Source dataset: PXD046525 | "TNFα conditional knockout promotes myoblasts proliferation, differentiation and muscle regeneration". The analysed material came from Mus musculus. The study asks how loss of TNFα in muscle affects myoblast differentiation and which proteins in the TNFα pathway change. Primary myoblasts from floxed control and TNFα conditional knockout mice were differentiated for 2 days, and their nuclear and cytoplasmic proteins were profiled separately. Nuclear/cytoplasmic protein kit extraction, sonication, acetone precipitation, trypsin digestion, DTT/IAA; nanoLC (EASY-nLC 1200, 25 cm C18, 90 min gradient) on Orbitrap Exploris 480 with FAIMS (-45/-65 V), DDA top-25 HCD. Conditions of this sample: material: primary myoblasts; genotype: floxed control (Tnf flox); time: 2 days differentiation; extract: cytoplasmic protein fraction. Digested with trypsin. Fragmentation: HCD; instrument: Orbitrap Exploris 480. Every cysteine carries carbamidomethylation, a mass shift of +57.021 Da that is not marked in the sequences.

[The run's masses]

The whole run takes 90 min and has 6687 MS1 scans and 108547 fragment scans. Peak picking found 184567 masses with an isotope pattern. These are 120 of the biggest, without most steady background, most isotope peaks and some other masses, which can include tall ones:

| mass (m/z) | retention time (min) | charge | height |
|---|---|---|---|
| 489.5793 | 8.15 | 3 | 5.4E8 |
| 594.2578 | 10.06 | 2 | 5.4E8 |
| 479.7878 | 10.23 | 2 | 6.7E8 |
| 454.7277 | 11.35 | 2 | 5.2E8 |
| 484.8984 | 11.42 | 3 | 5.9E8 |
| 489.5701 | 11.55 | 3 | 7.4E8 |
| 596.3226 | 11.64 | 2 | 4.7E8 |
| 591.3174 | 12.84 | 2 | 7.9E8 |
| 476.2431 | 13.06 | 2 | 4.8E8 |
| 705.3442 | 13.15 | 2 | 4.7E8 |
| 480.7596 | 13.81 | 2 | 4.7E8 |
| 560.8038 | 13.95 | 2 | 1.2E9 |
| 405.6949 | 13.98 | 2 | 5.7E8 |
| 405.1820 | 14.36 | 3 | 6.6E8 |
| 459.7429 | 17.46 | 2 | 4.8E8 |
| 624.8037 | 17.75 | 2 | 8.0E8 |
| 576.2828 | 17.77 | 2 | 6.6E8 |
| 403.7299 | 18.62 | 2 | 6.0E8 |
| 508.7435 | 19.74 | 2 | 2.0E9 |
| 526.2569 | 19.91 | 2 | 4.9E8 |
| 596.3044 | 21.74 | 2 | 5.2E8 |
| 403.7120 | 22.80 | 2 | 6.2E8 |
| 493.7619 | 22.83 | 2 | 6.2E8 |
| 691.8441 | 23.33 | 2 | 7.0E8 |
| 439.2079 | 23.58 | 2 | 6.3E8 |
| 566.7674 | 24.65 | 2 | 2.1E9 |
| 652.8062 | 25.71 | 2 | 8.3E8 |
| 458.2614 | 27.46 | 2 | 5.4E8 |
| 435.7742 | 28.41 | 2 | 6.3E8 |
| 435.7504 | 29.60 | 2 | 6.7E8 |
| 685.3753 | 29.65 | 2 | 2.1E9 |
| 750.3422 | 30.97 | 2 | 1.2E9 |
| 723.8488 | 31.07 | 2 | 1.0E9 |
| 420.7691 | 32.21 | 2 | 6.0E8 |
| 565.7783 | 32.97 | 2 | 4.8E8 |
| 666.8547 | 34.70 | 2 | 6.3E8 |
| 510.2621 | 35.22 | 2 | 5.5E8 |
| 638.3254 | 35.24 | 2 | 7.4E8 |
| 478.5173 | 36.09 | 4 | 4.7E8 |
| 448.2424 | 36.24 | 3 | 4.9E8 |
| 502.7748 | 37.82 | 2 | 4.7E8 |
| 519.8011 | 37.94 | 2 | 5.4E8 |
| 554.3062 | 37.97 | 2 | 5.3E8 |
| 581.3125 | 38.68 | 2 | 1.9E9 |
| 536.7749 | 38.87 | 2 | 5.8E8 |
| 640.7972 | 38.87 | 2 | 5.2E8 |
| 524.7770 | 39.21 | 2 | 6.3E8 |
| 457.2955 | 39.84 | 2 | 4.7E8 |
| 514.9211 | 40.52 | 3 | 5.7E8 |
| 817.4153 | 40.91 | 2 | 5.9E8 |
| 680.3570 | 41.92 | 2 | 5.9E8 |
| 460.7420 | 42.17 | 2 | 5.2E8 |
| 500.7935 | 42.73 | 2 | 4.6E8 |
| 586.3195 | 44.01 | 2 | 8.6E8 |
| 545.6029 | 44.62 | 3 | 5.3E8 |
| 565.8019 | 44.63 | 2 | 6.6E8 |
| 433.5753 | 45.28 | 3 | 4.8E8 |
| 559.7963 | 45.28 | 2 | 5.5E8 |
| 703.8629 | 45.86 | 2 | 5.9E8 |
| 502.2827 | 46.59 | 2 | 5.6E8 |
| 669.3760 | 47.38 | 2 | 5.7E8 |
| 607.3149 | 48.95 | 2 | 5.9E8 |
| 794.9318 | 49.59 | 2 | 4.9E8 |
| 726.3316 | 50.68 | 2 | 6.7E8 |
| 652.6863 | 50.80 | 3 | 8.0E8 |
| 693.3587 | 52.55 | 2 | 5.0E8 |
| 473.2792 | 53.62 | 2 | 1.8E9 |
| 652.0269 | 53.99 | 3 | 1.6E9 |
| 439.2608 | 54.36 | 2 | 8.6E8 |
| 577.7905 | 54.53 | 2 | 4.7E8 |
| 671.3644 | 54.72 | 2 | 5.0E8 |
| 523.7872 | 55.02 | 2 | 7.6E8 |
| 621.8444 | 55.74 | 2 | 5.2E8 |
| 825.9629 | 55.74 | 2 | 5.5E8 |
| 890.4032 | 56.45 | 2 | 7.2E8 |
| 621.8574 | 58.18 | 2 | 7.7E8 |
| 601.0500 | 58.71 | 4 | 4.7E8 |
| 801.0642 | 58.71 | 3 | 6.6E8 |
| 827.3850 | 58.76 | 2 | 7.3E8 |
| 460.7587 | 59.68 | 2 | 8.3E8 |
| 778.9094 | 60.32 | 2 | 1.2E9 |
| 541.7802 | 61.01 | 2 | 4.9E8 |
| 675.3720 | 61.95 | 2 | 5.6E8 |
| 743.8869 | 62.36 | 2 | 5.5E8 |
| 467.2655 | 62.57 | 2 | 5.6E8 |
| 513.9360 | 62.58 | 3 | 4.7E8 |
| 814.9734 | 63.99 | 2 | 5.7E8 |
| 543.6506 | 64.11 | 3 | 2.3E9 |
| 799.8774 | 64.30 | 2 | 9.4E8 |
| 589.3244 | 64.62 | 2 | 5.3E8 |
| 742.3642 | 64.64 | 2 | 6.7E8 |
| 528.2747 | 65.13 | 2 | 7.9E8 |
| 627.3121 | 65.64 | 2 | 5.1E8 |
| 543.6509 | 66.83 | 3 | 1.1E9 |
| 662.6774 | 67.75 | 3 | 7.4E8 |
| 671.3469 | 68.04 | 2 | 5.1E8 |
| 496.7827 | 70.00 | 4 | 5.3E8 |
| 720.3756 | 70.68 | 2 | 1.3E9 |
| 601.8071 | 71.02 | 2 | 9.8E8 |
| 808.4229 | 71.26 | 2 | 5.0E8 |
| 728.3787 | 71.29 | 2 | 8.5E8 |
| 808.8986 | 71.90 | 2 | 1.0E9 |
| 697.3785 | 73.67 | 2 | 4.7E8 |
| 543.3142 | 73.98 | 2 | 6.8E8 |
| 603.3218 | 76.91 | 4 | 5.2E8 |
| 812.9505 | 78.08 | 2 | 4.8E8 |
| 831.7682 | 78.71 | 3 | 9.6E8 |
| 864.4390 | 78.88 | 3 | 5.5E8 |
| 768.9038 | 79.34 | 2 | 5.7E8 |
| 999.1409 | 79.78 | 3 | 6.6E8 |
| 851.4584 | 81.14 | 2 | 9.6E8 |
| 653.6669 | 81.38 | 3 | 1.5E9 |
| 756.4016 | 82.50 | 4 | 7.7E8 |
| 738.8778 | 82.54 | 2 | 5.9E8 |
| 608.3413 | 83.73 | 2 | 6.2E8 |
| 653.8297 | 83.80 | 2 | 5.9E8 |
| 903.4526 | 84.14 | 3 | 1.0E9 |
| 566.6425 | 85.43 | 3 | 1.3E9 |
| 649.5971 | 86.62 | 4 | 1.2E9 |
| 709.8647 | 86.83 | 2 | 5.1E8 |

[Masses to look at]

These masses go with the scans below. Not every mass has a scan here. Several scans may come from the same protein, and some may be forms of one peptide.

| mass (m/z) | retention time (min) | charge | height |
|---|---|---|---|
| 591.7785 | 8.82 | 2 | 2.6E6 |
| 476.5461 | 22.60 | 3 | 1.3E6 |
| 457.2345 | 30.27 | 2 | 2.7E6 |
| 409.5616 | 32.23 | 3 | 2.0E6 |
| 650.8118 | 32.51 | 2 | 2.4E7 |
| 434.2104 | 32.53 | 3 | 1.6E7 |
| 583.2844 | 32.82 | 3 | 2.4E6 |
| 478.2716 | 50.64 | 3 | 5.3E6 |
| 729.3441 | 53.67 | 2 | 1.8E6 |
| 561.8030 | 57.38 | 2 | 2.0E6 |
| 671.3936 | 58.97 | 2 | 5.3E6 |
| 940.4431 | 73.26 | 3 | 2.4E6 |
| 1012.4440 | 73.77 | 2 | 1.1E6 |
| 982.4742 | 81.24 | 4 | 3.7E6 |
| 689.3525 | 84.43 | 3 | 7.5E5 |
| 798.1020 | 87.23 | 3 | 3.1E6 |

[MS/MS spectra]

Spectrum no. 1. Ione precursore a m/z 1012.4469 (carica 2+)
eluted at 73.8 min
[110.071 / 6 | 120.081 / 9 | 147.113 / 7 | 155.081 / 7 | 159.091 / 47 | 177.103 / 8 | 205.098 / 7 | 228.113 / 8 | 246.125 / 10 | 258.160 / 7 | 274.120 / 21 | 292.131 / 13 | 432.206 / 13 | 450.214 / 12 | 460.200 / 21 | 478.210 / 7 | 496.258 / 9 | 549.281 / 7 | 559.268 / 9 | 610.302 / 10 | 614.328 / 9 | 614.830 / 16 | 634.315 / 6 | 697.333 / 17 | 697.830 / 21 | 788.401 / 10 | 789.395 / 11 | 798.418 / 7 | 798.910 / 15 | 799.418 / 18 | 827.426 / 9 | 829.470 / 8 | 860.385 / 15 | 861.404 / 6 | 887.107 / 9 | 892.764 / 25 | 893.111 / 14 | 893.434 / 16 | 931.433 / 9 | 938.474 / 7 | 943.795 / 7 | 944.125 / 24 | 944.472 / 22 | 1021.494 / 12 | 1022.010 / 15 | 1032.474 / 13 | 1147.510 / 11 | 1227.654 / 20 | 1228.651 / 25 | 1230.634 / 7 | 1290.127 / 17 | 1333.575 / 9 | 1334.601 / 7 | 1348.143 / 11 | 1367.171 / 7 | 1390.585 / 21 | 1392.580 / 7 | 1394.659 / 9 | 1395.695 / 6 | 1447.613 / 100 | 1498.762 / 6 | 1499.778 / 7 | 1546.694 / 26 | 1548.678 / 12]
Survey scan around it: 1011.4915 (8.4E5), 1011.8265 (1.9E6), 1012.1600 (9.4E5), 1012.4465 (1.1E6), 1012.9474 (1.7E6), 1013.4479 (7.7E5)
Peak identities:
  147.113 y1
  496.258 y3
  610.302 y4
  697.333 y5
  860.385 y6
  931.433 y7
  1032.474 y8
  1147.510 y9
  1333.575 y11
  1390.585 y12
  1447.613 y13
  1546.694 y14
  205.098 b2
  292.131 b3
  478.210 b4
  274.120 b3-H2O
  460.200 b4-H2O
  559.268 b5-H2O
  177.103 a2
  450.214 a4
  120.081 immonium F
  159.091 immonium W
Candidate: GFSWVGGGEDTAYSNWYK
Confidence in the match: confident

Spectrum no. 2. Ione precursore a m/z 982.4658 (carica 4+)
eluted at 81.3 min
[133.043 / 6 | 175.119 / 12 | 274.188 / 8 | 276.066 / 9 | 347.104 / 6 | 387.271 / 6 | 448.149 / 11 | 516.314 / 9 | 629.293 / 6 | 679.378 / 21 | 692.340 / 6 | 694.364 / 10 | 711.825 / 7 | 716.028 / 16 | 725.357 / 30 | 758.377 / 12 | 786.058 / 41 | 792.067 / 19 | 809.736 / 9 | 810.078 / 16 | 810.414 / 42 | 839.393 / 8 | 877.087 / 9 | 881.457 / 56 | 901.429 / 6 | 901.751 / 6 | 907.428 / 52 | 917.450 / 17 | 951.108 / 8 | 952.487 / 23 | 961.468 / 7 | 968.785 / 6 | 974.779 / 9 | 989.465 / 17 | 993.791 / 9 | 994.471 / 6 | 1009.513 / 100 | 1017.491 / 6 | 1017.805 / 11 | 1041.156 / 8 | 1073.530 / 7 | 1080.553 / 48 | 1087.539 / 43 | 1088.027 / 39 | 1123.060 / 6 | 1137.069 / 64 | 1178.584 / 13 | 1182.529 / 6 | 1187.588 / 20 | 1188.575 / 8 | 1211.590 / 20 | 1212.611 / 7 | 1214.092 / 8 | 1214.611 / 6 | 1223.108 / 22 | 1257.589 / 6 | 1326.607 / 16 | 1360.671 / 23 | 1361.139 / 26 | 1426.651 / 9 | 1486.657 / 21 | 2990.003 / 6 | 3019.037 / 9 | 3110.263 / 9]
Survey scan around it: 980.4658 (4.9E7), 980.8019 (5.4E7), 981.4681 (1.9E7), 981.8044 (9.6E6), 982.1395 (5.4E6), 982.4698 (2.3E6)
Peak identities:
  175.119 y1
  694.364 y8
  711.825 y16++
  1188.575 b22++
  917.450 y11-H2O
Candidate: NDINEAVALLTNERPGLDYGGYEPMDSGGPSPGPGGGPR
Confidence in the match: tentative

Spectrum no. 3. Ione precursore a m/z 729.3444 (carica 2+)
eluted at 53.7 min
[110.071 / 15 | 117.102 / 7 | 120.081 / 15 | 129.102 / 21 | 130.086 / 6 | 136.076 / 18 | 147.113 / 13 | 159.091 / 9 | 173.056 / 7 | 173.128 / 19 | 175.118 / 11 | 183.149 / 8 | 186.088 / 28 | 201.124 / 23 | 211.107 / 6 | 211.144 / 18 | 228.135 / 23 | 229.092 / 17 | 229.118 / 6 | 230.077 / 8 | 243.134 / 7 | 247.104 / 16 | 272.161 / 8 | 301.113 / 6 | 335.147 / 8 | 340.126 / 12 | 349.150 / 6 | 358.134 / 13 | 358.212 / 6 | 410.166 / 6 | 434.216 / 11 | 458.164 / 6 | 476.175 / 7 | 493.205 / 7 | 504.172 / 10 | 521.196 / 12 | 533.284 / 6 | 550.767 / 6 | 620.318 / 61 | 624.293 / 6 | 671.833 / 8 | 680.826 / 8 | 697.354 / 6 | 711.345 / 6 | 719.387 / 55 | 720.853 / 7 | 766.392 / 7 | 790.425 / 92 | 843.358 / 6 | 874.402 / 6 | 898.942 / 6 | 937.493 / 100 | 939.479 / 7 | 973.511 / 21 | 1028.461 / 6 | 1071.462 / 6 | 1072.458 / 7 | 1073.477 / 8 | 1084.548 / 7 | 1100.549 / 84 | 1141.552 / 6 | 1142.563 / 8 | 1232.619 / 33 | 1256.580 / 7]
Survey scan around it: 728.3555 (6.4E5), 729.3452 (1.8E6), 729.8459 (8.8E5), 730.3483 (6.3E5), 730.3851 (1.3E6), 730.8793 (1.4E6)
Peak identities:
  175.118 y1
  335.147 y2
  434.216 y3
  533.284 y4
  620.318 y5
  719.387 y6
  790.425 y7
  937.493 y8
  1100.549 y9
  173.056 b2
  230.077 b3
  358.134 b4
  521.196 b5
  340.126 b4-H2O
  504.172 b5-NH3
  493.205 a5
  186.088 internal GQ
  301.113 internal DGQ
  349.150 internal GQY
  120.081 immonium F
  136.076 immonium Y
Candidate: GDGQYFAVSVVCR
Confidence in the match: confident

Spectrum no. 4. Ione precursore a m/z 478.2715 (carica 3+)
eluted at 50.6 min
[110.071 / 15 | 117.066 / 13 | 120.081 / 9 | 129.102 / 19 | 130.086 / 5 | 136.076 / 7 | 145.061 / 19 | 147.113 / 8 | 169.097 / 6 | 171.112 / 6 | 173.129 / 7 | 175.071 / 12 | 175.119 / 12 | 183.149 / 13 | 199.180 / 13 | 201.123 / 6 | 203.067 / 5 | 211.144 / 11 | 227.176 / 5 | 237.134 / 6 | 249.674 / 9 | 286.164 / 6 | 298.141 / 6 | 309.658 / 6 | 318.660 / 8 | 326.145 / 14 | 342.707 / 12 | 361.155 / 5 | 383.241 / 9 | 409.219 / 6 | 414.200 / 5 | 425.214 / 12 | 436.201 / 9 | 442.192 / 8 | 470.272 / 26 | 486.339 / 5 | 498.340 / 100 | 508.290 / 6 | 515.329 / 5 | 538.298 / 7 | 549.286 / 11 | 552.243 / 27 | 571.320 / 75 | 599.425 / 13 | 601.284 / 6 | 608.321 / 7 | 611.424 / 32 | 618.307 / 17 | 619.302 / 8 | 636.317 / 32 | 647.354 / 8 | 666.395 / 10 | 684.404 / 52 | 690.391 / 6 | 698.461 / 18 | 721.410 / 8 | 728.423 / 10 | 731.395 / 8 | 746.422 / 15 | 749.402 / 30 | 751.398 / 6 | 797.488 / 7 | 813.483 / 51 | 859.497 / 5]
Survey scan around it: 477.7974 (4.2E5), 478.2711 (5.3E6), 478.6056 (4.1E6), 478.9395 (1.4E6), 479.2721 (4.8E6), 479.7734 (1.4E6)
Peak identities:
  147.113 y1
  383.241 y3
  470.272 y4
  571.320 y5
  286.164 y5++
  684.404 y6
  342.707 y6++
  797.488 y7
  436.201 b3
  549.286 b4
  636.317 b5
  318.660 b5++
  749.402 b6
  129.102 y1-H2O
  130.086 y1-NH3
  666.395 y6-H2O
  618.307 b5-H2O
  309.658 b5-H2O++
  731.395 b6-H2O
  608.321 a5
  721.410 a6
  326.145 internal TSH
  361.155 internal CLS
  425.214 internal TSHV
  110.071 immonium H
  120.081 immonium F
Candidate: KFCLSILTSHVK
Confidence in the match: confident

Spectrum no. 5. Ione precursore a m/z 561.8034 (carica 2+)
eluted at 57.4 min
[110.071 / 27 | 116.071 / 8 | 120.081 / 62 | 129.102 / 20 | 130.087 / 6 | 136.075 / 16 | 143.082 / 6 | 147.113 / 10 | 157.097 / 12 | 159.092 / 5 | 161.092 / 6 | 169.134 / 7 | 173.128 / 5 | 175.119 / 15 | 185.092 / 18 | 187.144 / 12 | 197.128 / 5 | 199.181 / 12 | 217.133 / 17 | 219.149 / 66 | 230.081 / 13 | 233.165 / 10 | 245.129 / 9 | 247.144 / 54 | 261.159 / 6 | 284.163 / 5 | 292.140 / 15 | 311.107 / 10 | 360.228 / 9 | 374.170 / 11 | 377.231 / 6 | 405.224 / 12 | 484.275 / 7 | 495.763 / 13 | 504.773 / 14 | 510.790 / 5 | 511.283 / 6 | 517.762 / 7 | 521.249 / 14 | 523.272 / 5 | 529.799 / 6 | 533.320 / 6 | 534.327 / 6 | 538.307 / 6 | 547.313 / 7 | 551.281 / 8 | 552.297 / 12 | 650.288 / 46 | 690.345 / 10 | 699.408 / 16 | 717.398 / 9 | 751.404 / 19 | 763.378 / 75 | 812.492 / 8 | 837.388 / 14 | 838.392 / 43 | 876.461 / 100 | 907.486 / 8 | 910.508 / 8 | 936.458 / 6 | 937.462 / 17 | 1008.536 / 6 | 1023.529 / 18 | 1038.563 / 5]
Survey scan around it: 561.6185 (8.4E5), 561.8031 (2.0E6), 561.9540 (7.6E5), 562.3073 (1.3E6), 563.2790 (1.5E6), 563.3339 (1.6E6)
Peak identities:
  175.119 y1
  521.249 y4
  650.288 y5
  763.378 y6
  876.461 y7
  1023.529 y8
  247.144 b2
  360.228 b3
  219.149 a2
  233.165 internal FL-CO
  261.159 internal FL
  120.081 immonium F
Candidate: VFLLECSVR
Confidence in the match: confident

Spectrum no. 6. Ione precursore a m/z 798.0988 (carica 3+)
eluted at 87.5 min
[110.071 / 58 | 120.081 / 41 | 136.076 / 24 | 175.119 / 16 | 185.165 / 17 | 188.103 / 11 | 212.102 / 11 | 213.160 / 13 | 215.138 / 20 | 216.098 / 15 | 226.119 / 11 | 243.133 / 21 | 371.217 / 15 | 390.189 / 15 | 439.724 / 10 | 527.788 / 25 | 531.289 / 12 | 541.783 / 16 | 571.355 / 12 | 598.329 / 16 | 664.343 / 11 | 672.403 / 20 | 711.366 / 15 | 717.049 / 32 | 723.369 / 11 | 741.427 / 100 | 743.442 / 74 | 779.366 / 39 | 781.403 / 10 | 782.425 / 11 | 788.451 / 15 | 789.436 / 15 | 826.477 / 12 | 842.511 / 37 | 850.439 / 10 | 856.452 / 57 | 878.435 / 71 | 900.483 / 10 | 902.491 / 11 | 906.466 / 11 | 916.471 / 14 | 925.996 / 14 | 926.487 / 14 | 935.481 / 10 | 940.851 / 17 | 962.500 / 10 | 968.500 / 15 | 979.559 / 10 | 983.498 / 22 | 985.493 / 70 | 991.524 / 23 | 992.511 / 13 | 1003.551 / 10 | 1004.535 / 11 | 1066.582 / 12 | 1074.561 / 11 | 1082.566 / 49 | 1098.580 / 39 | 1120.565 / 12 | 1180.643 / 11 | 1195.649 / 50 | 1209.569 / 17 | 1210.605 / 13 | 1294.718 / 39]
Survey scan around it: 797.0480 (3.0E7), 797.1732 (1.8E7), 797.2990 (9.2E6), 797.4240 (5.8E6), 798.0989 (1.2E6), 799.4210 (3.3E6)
Peak identities:
  175.119 y1
  531.289 y4
  741.427 y6
  371.217 y6++
  856.452 y7
  985.493 y8
  1098.580 y9
  216.098 b2
  983.498 b8
  1082.566 b9
  541.783 b9++
  1195.649 b10
  598.329 b10++
  1294.718 b11
  188.103 a2
  185.165 internal VL-CO
  213.160 internal VL
  215.138 internal IE-CO
  243.133 internal IE
  110.071 immonium H
  120.081 immonium F
Candidate: NTFQLLHEVLVIEDPIQVER
Confidence in the match: confident

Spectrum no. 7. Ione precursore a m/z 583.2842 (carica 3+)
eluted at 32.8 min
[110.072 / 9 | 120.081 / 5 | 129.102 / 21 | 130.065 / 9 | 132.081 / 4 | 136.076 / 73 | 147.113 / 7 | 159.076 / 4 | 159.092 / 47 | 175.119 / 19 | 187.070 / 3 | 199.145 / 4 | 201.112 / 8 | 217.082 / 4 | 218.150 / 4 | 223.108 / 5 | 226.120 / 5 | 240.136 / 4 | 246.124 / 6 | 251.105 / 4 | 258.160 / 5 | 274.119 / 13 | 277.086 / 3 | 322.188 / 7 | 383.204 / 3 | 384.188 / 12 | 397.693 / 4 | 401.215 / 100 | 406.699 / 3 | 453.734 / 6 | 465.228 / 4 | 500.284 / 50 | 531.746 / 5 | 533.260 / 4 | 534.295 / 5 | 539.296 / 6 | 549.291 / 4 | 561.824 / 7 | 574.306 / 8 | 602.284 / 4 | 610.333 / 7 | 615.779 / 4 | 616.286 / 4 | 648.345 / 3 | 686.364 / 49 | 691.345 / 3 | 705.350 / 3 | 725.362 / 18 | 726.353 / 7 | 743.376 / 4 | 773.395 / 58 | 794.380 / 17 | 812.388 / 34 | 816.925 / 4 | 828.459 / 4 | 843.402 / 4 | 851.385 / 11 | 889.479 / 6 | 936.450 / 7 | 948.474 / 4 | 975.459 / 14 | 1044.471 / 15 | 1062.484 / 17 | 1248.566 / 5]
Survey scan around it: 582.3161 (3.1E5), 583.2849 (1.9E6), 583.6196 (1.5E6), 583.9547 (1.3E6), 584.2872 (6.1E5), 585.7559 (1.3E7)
Peak identities:
  175.119 y1
  401.215 y3
  201.112 y3++
  500.284 y4
  686.364 y5
  773.395 y6
  936.450 y7
  539.296 b5
  610.333 b6
  725.362 b7
  812.388 b8
  406.699 b8++
  975.459 b9
  1062.484 b10
  531.746 b10++
  1248.566 b11
  383.204 y3-H2O
  384.188 y3-NH3
  226.120 b4-NH3++
  794.380 b8-H2O
  397.693 b8-H2O++
  1044.471 b10-H2O
  615.779 b11-H2O++
  159.076 internal AD-CO
  187.070 internal AD
  223.108 internal SY-CO
  246.124 internal SW-CO
  251.105 internal SY
  274.119 internal SW
  136.076 immonium Y
  159.092 immonium W
  616.286 b11-H2O++ isotope
Candidate: KPQNAADSYSWVPER
Confidence in the match: confident

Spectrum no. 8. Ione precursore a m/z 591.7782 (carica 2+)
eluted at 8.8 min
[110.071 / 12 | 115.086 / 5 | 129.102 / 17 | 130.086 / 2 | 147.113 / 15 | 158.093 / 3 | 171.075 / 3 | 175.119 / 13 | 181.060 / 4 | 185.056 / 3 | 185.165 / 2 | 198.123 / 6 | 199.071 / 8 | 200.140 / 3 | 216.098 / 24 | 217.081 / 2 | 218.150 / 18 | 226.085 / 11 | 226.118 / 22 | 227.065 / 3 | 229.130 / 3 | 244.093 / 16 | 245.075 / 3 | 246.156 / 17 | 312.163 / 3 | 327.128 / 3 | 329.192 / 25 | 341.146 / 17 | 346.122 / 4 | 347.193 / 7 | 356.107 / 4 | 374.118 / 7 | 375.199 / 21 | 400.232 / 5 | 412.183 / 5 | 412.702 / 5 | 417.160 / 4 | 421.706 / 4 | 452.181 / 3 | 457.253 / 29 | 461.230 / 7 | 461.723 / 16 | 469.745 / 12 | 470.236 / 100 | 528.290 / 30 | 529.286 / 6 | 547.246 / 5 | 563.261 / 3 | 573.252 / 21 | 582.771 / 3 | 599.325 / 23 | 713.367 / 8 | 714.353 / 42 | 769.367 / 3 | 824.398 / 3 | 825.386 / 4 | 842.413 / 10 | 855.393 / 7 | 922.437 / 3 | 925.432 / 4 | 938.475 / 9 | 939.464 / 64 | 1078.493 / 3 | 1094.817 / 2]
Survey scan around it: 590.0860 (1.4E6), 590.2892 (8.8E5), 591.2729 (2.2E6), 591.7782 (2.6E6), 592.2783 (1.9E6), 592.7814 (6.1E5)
Peak identities:
  175.119 y1
  329.192 y3
  400.232 y4
  457.253 y5
  528.290 y6
  599.325 y7
  714.353 y8
  842.413 y9
  421.706 y9++
  939.464 y10
  470.236 y10++
  244.093 b2
  341.146 b3
  158.093 y1-NH3
  312.163 y3-NH3
  825.386 y9-NH3
  922.437 y10-NH3
  461.723 y10-NH3++
  226.085 b2-H2O
  227.065 b2-NH3
  452.181 b4-NH3
  216.098 a2
  582.771 p-H2O++
  198.123 internal PQ-CO
  226.118 internal PQ
  412.183 internal PQN[Deamidated]A
Candidate: NEPQN[Deamidated]AAGAPGR
Confidence in the match: confident

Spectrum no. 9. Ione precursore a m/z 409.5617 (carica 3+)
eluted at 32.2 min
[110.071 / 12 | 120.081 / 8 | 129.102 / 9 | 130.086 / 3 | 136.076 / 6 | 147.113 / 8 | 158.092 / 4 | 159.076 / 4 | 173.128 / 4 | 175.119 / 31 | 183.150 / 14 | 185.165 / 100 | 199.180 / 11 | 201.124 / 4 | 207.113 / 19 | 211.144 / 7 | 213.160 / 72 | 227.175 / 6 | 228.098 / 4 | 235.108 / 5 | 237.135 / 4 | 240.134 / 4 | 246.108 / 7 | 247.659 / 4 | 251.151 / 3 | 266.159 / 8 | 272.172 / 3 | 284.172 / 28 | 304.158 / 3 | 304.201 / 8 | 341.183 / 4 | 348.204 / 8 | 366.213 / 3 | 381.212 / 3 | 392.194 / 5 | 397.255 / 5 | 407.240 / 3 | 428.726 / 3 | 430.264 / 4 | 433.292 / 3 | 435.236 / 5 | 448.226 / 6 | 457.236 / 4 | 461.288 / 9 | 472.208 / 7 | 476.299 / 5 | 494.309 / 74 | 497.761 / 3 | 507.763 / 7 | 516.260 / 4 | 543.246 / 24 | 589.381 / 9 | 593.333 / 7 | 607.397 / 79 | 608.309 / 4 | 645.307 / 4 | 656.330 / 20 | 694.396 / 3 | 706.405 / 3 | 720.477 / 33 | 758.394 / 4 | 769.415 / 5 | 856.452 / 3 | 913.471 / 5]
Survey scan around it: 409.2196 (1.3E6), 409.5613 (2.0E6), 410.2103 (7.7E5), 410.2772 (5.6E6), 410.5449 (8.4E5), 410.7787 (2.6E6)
Peak identities:
  175.119 y1
  472.208 y3
  543.246 y4
  656.330 y5
  769.415 y6
  856.452 y7
  428.726 y7++
  913.471 y8
  457.236 y8++
  507.763 y9++
  213.160 b2
  158.092 y1-NH3
  228.098 y3-NH3++
  185.165 a2
  246.108 internal TGS
  110.071 immonium H
Candidate: LVTGSLLACHR
Confidence in the match: confident

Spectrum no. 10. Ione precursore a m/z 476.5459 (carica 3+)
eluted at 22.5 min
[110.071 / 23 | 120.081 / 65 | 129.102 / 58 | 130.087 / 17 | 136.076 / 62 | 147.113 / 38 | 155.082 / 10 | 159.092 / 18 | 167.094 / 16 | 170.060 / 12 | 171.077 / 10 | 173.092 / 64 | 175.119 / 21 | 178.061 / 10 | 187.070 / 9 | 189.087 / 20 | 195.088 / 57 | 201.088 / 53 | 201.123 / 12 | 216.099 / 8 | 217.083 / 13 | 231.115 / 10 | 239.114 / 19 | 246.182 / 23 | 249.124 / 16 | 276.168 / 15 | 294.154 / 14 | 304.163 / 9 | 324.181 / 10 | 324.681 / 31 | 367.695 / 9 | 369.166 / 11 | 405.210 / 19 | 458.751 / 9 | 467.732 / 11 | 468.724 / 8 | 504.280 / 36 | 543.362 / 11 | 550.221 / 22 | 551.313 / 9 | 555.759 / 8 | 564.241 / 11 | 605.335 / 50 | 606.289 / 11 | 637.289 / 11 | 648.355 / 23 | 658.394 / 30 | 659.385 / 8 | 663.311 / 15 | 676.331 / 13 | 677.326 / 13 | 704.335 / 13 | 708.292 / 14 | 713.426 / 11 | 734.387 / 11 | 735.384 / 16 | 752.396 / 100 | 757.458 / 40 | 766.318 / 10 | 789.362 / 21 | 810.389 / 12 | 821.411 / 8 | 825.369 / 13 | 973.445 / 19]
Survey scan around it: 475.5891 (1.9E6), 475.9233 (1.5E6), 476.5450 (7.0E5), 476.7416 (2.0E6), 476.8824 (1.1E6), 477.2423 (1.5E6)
Peak identities:
  147.113 y1
  550.221 y4
  663.311 y5
  810.389 y6
  973.445 y7
  555.759 y8++
  606.289 y9++
  217.083 b2
  129.102 y1-H2O
  130.087 y1-NH3
  189.087 a2
  110.071 immonium H
  120.081 immonium F
  136.076 immonium Y
Candidate: SETHYFLCNEK
Confidence in the match: confident

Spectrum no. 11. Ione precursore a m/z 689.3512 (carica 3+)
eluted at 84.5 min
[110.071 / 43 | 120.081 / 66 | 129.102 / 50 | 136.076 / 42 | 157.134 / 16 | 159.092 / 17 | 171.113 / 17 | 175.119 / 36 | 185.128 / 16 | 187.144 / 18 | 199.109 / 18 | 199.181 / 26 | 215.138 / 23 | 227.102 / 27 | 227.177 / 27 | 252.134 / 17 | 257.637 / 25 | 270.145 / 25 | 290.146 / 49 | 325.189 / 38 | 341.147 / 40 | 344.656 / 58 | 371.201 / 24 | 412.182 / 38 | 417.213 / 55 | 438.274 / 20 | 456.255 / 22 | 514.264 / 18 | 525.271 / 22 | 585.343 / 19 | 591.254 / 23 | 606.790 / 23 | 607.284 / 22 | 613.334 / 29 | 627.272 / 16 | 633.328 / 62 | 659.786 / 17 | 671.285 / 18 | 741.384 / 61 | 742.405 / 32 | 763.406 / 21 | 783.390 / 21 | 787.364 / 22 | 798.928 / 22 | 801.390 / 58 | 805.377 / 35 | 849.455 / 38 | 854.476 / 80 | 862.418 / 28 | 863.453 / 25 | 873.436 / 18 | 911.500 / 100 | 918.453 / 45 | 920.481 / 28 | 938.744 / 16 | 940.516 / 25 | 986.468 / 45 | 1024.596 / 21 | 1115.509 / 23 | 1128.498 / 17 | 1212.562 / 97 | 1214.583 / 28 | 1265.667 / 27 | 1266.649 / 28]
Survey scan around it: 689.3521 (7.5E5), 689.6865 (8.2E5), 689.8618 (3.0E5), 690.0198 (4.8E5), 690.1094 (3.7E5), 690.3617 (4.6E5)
Peak identities:
  175.119 y1
  290.146 y2
  591.254 y4
  344.656 y5++
  801.390 y6
  986.468 y8
  1115.509 y9
  1212.562 y10
  606.790 y10++
  199.109 b2
  270.145 b3
  417.213 b4
  514.264 b5
  613.334 b6
  854.476 b8
  252.134 b3-H2O
  171.113 a2
  585.343 a6
  157.134 internal AL-CO
  185.128 internal AL
  227.102 internal PE
  325.189 internal PVQ
  341.147 internal PEN
  412.182 internal PENA
  438.274 internal PVQL
  120.081 immonium F
  159.092 immonium W
Candidate: PTAFPVQLPENALPWDDR
Confidence in the match: confident

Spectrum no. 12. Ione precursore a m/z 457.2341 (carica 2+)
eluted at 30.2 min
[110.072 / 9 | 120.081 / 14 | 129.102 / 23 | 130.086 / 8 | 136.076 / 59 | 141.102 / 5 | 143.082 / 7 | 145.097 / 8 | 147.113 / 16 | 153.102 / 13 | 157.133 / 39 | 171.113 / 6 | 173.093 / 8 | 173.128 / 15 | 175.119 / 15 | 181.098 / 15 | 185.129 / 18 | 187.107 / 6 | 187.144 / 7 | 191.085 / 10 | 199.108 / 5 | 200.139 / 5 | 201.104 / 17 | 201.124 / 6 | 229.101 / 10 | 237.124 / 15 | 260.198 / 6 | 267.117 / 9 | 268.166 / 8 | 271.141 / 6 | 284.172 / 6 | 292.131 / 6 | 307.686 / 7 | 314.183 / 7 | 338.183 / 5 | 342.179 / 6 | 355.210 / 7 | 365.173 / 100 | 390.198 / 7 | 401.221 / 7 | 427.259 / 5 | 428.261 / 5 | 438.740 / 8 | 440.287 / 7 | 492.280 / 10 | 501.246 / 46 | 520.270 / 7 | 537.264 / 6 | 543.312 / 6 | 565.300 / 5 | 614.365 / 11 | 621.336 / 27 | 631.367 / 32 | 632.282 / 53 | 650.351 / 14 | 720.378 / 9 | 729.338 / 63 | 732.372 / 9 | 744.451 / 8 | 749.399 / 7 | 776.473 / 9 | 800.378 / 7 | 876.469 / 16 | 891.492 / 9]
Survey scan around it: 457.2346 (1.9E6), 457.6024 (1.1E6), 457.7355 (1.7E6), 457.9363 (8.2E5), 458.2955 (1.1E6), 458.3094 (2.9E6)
Peak identities:
  175.119 y1
  338.183 y2
  501.246 y3
  632.282 y4
  729.338 y5
  365.173 y5++
  800.378 y6
  185.129 b2
  157.133 a2
  201.104 internal PM-CO
  229.101 internal PM
  136.076 immonium Y
Candidate: LAPMYYR
Confidence in the match: confident

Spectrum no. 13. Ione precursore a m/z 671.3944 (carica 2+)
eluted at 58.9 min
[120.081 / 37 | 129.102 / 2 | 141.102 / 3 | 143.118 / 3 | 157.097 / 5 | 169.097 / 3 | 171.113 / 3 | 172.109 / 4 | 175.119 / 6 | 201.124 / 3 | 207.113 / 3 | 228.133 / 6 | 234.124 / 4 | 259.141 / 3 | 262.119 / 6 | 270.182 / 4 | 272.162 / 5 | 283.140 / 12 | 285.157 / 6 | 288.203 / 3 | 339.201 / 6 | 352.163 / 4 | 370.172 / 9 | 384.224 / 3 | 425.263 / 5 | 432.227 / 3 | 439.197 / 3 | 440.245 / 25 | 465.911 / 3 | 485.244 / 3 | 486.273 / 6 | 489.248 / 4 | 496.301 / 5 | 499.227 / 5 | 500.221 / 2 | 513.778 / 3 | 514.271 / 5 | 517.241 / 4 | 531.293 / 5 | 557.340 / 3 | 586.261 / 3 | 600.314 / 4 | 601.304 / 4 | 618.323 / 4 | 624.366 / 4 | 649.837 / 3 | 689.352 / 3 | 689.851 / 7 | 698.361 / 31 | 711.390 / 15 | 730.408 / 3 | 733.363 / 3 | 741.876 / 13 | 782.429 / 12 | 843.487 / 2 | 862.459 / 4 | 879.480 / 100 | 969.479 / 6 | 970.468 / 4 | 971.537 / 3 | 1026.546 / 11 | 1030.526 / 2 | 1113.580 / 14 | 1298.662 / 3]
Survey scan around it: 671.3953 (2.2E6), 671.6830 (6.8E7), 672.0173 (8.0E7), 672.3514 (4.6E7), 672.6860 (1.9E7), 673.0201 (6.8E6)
Peak identities:
  730.408 y7
  843.487 y8
  971.537 y9
  486.273 y9++
  201.124 b2
  272.162 b3
  129.102 y1-H2O
Candidate: SLAVQLADGQVLK
Confidence in the match: doubtful
Probable co-eluting peptide: VGLNFSPGQSFPASQAHLR/3 at m/z 671.68, with b2 157.097, y1 175.119, b3 270.182, y2 288.203, b4 384.224, y3 425.263, b5 531.293, b6 618.323, y6 711.390, y8 879.480, y9 1026.546, y10 1113.580, y12 1298.662

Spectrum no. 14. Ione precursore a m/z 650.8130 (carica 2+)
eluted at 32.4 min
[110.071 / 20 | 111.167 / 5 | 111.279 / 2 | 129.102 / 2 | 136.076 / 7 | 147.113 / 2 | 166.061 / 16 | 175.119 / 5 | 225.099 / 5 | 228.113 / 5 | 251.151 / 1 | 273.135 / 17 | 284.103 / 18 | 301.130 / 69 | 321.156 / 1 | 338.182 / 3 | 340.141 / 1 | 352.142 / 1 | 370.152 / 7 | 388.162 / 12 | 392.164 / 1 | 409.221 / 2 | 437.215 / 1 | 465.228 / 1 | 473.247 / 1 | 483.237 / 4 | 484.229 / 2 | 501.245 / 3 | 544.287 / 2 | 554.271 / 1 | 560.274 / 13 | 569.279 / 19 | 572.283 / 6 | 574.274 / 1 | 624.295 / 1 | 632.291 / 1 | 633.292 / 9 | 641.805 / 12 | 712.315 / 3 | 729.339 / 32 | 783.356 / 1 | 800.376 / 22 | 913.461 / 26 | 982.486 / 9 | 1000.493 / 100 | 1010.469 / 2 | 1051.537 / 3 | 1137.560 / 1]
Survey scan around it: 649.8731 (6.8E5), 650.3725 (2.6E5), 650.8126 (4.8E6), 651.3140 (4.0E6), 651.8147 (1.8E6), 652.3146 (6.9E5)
Compared with scan 12, this peptide measures about 387.16 Da heavier. The peaks in common include that scan's y1, y2, y4 and y5. Moved by the same mass: that scan's b2 to 572.283 (b5 here).
Peak identities:
  175.119 y1
  338.182 y2
  632.291 y4
  729.339 y5
  913.461 y7
  1000.493 y8
  1137.560 y9
  569.279 y9++
  301.130 b2
  388.162 b3
  501.245 b4
  572.283 b5
  800.376 b7
  321.156 y2-NH3
  712.315 y5-NH3
  783.356 y6-NH3
  982.486 y8-H2O
  560.274 y9-H2O++
  370.152 b3-H2O
  483.237 b4-H2O
  554.271 b5-H2O
  273.135 a2
  473.247 a4
  544.287 a5
  641.805 p-H2O++
  225.099 internal HS
  392.164 internal PMY
  409.221 internal HSLA
  110.071 immonium H
  136.076 immonium Y
Candidate: YHSLAPMYYR
Confidence in the match: confident

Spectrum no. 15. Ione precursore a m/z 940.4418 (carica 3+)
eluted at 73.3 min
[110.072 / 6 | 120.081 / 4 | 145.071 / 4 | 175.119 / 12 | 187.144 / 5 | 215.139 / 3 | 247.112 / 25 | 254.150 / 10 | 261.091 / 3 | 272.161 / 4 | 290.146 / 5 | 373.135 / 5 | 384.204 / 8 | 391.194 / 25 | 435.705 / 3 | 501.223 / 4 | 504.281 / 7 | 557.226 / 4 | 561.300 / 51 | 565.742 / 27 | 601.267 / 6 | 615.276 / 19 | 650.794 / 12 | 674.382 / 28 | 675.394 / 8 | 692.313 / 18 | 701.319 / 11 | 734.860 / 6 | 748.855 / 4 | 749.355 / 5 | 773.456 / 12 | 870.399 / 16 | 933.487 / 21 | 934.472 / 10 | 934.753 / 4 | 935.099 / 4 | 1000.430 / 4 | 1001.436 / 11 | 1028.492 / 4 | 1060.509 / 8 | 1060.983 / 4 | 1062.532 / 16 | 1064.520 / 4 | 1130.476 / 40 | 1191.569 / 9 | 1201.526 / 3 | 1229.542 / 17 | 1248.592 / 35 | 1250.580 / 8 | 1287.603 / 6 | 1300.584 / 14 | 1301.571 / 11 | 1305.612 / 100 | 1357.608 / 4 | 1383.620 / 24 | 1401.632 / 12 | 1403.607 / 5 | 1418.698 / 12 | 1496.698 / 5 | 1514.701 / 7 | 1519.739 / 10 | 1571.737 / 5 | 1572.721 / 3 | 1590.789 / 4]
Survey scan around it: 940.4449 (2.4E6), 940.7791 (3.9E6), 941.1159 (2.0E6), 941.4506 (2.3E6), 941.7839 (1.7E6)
Peak identities:
  175.119 y1
  290.146 y2
  391.194 y3
  504.281 y4
  561.300 y5
  674.382 y6
  773.456 y7
  933.487 y8
  1062.532 y9
  1191.569 y10
  1248.592 y11
  1305.612 y12
  1418.698 y13
  1519.739 y14
  1590.789 y15
  384.204 b3
  870.399 b7
  435.705 b7++
  1001.436 b8
  501.223 b8++
  1130.476 b9
  565.742 b9++
  1229.542 b10
  615.276 b10++
  1300.584 b11
  650.794 b11++
  1401.632 b12
  701.319 b12++
  1514.701 b13
  1571.737 b14
  1287.603 y12-H2O
  557.226 b9-NH3++
  1383.620 b12-H2O
  692.313 b12-H2O++
  1496.698 b13-H2O
  748.855 b13-H2O++
  749.355 b13-NH3++
  187.144 internal TI-CO
  215.139 internal TI
  254.150 internal VAT-H2O
  261.091 internal ME
  272.161 internal VAT
  373.135 internal GGEE
  110.072 immonium H
  120.081 immonium F
Candidate: FVHPCTQMEVATIGGEECVLGLTDR
Confidence in the match: confident

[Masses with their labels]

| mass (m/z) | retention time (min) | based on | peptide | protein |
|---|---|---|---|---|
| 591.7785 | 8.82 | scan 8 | NEPQN[Deamidated]AAGAPGR | Rab5c |
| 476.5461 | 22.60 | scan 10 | SETHYFLCNEK | Cd93 |
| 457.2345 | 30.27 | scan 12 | LAPMYYR | Rab5c (or a close relative) |
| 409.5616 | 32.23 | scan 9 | LVTGSLLACHR | Usp24 |
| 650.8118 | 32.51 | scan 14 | YHSLAPMYYR | Rab5c (or a close relative) |
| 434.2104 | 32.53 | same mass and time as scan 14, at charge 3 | YHSLAPMYYR | Rab5c (or a close relative) |
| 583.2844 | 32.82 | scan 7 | KPQNAADSYSWVPER | Cd93 |
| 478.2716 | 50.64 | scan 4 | KFCLSILTSHVK | Elp1 |
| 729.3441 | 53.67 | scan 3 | GDGQYFAVSVVCR | Elp1 |
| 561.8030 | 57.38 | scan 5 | VFLLECSVR | Usp24 |
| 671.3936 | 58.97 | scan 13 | SLAVQLADGQVLK (only a guess) | Elp1, if the peptide is right |
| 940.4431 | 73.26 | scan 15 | FVHPCTQMEVATIGGEECVLGLTDR | Elp1 |
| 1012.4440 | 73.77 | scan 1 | GFSWVGGGEDTAYSNWYK | Cd93 |
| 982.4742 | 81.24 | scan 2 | NDINEAVALLTNERPGLDYGGYEPMDSGGPSPGPGGGPR (uncertain) | Usp24, if the peptide is right |
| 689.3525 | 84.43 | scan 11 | PTAFPVQLPENALPWDDR | Elp1 |
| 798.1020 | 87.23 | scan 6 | NTFQLLHEVLVIEDPIQVER | Usp24 |

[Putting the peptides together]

- Scans 1, 7 and 10: 3 peptides of Complement component C1q receptor (Cd93, O89103). These scans cover residues 112-129, 230-240 and 612-626 of its 644 residues.
- Scans 3, 4, 11 and 15: 4 peptides of Elongator complex protein 1 (Elp1, Q7TT37). These scans cover residues 177-194, 202-214, 604-628 and 835-846 of its 1333 residues. Scan 13 may belong here too.
- Scans 5, 6 and 9: 3 peptides of Ubiquitin carboxyl-terminal hydrolase 24 (Usp24, B1AY13). These scans cover residues 668-678, 2221-2229 and 2448-2467 of its 2617 residues. Scan 2 may belong here too.
- Scans 8, 12 and 14: 3 peptides of Ras-related protein Rab-5C (Rab5c, P35278). These scans cover residues 83-92 and 185-196 of its 216 residues. 2 of the peptides could also come from a close relative.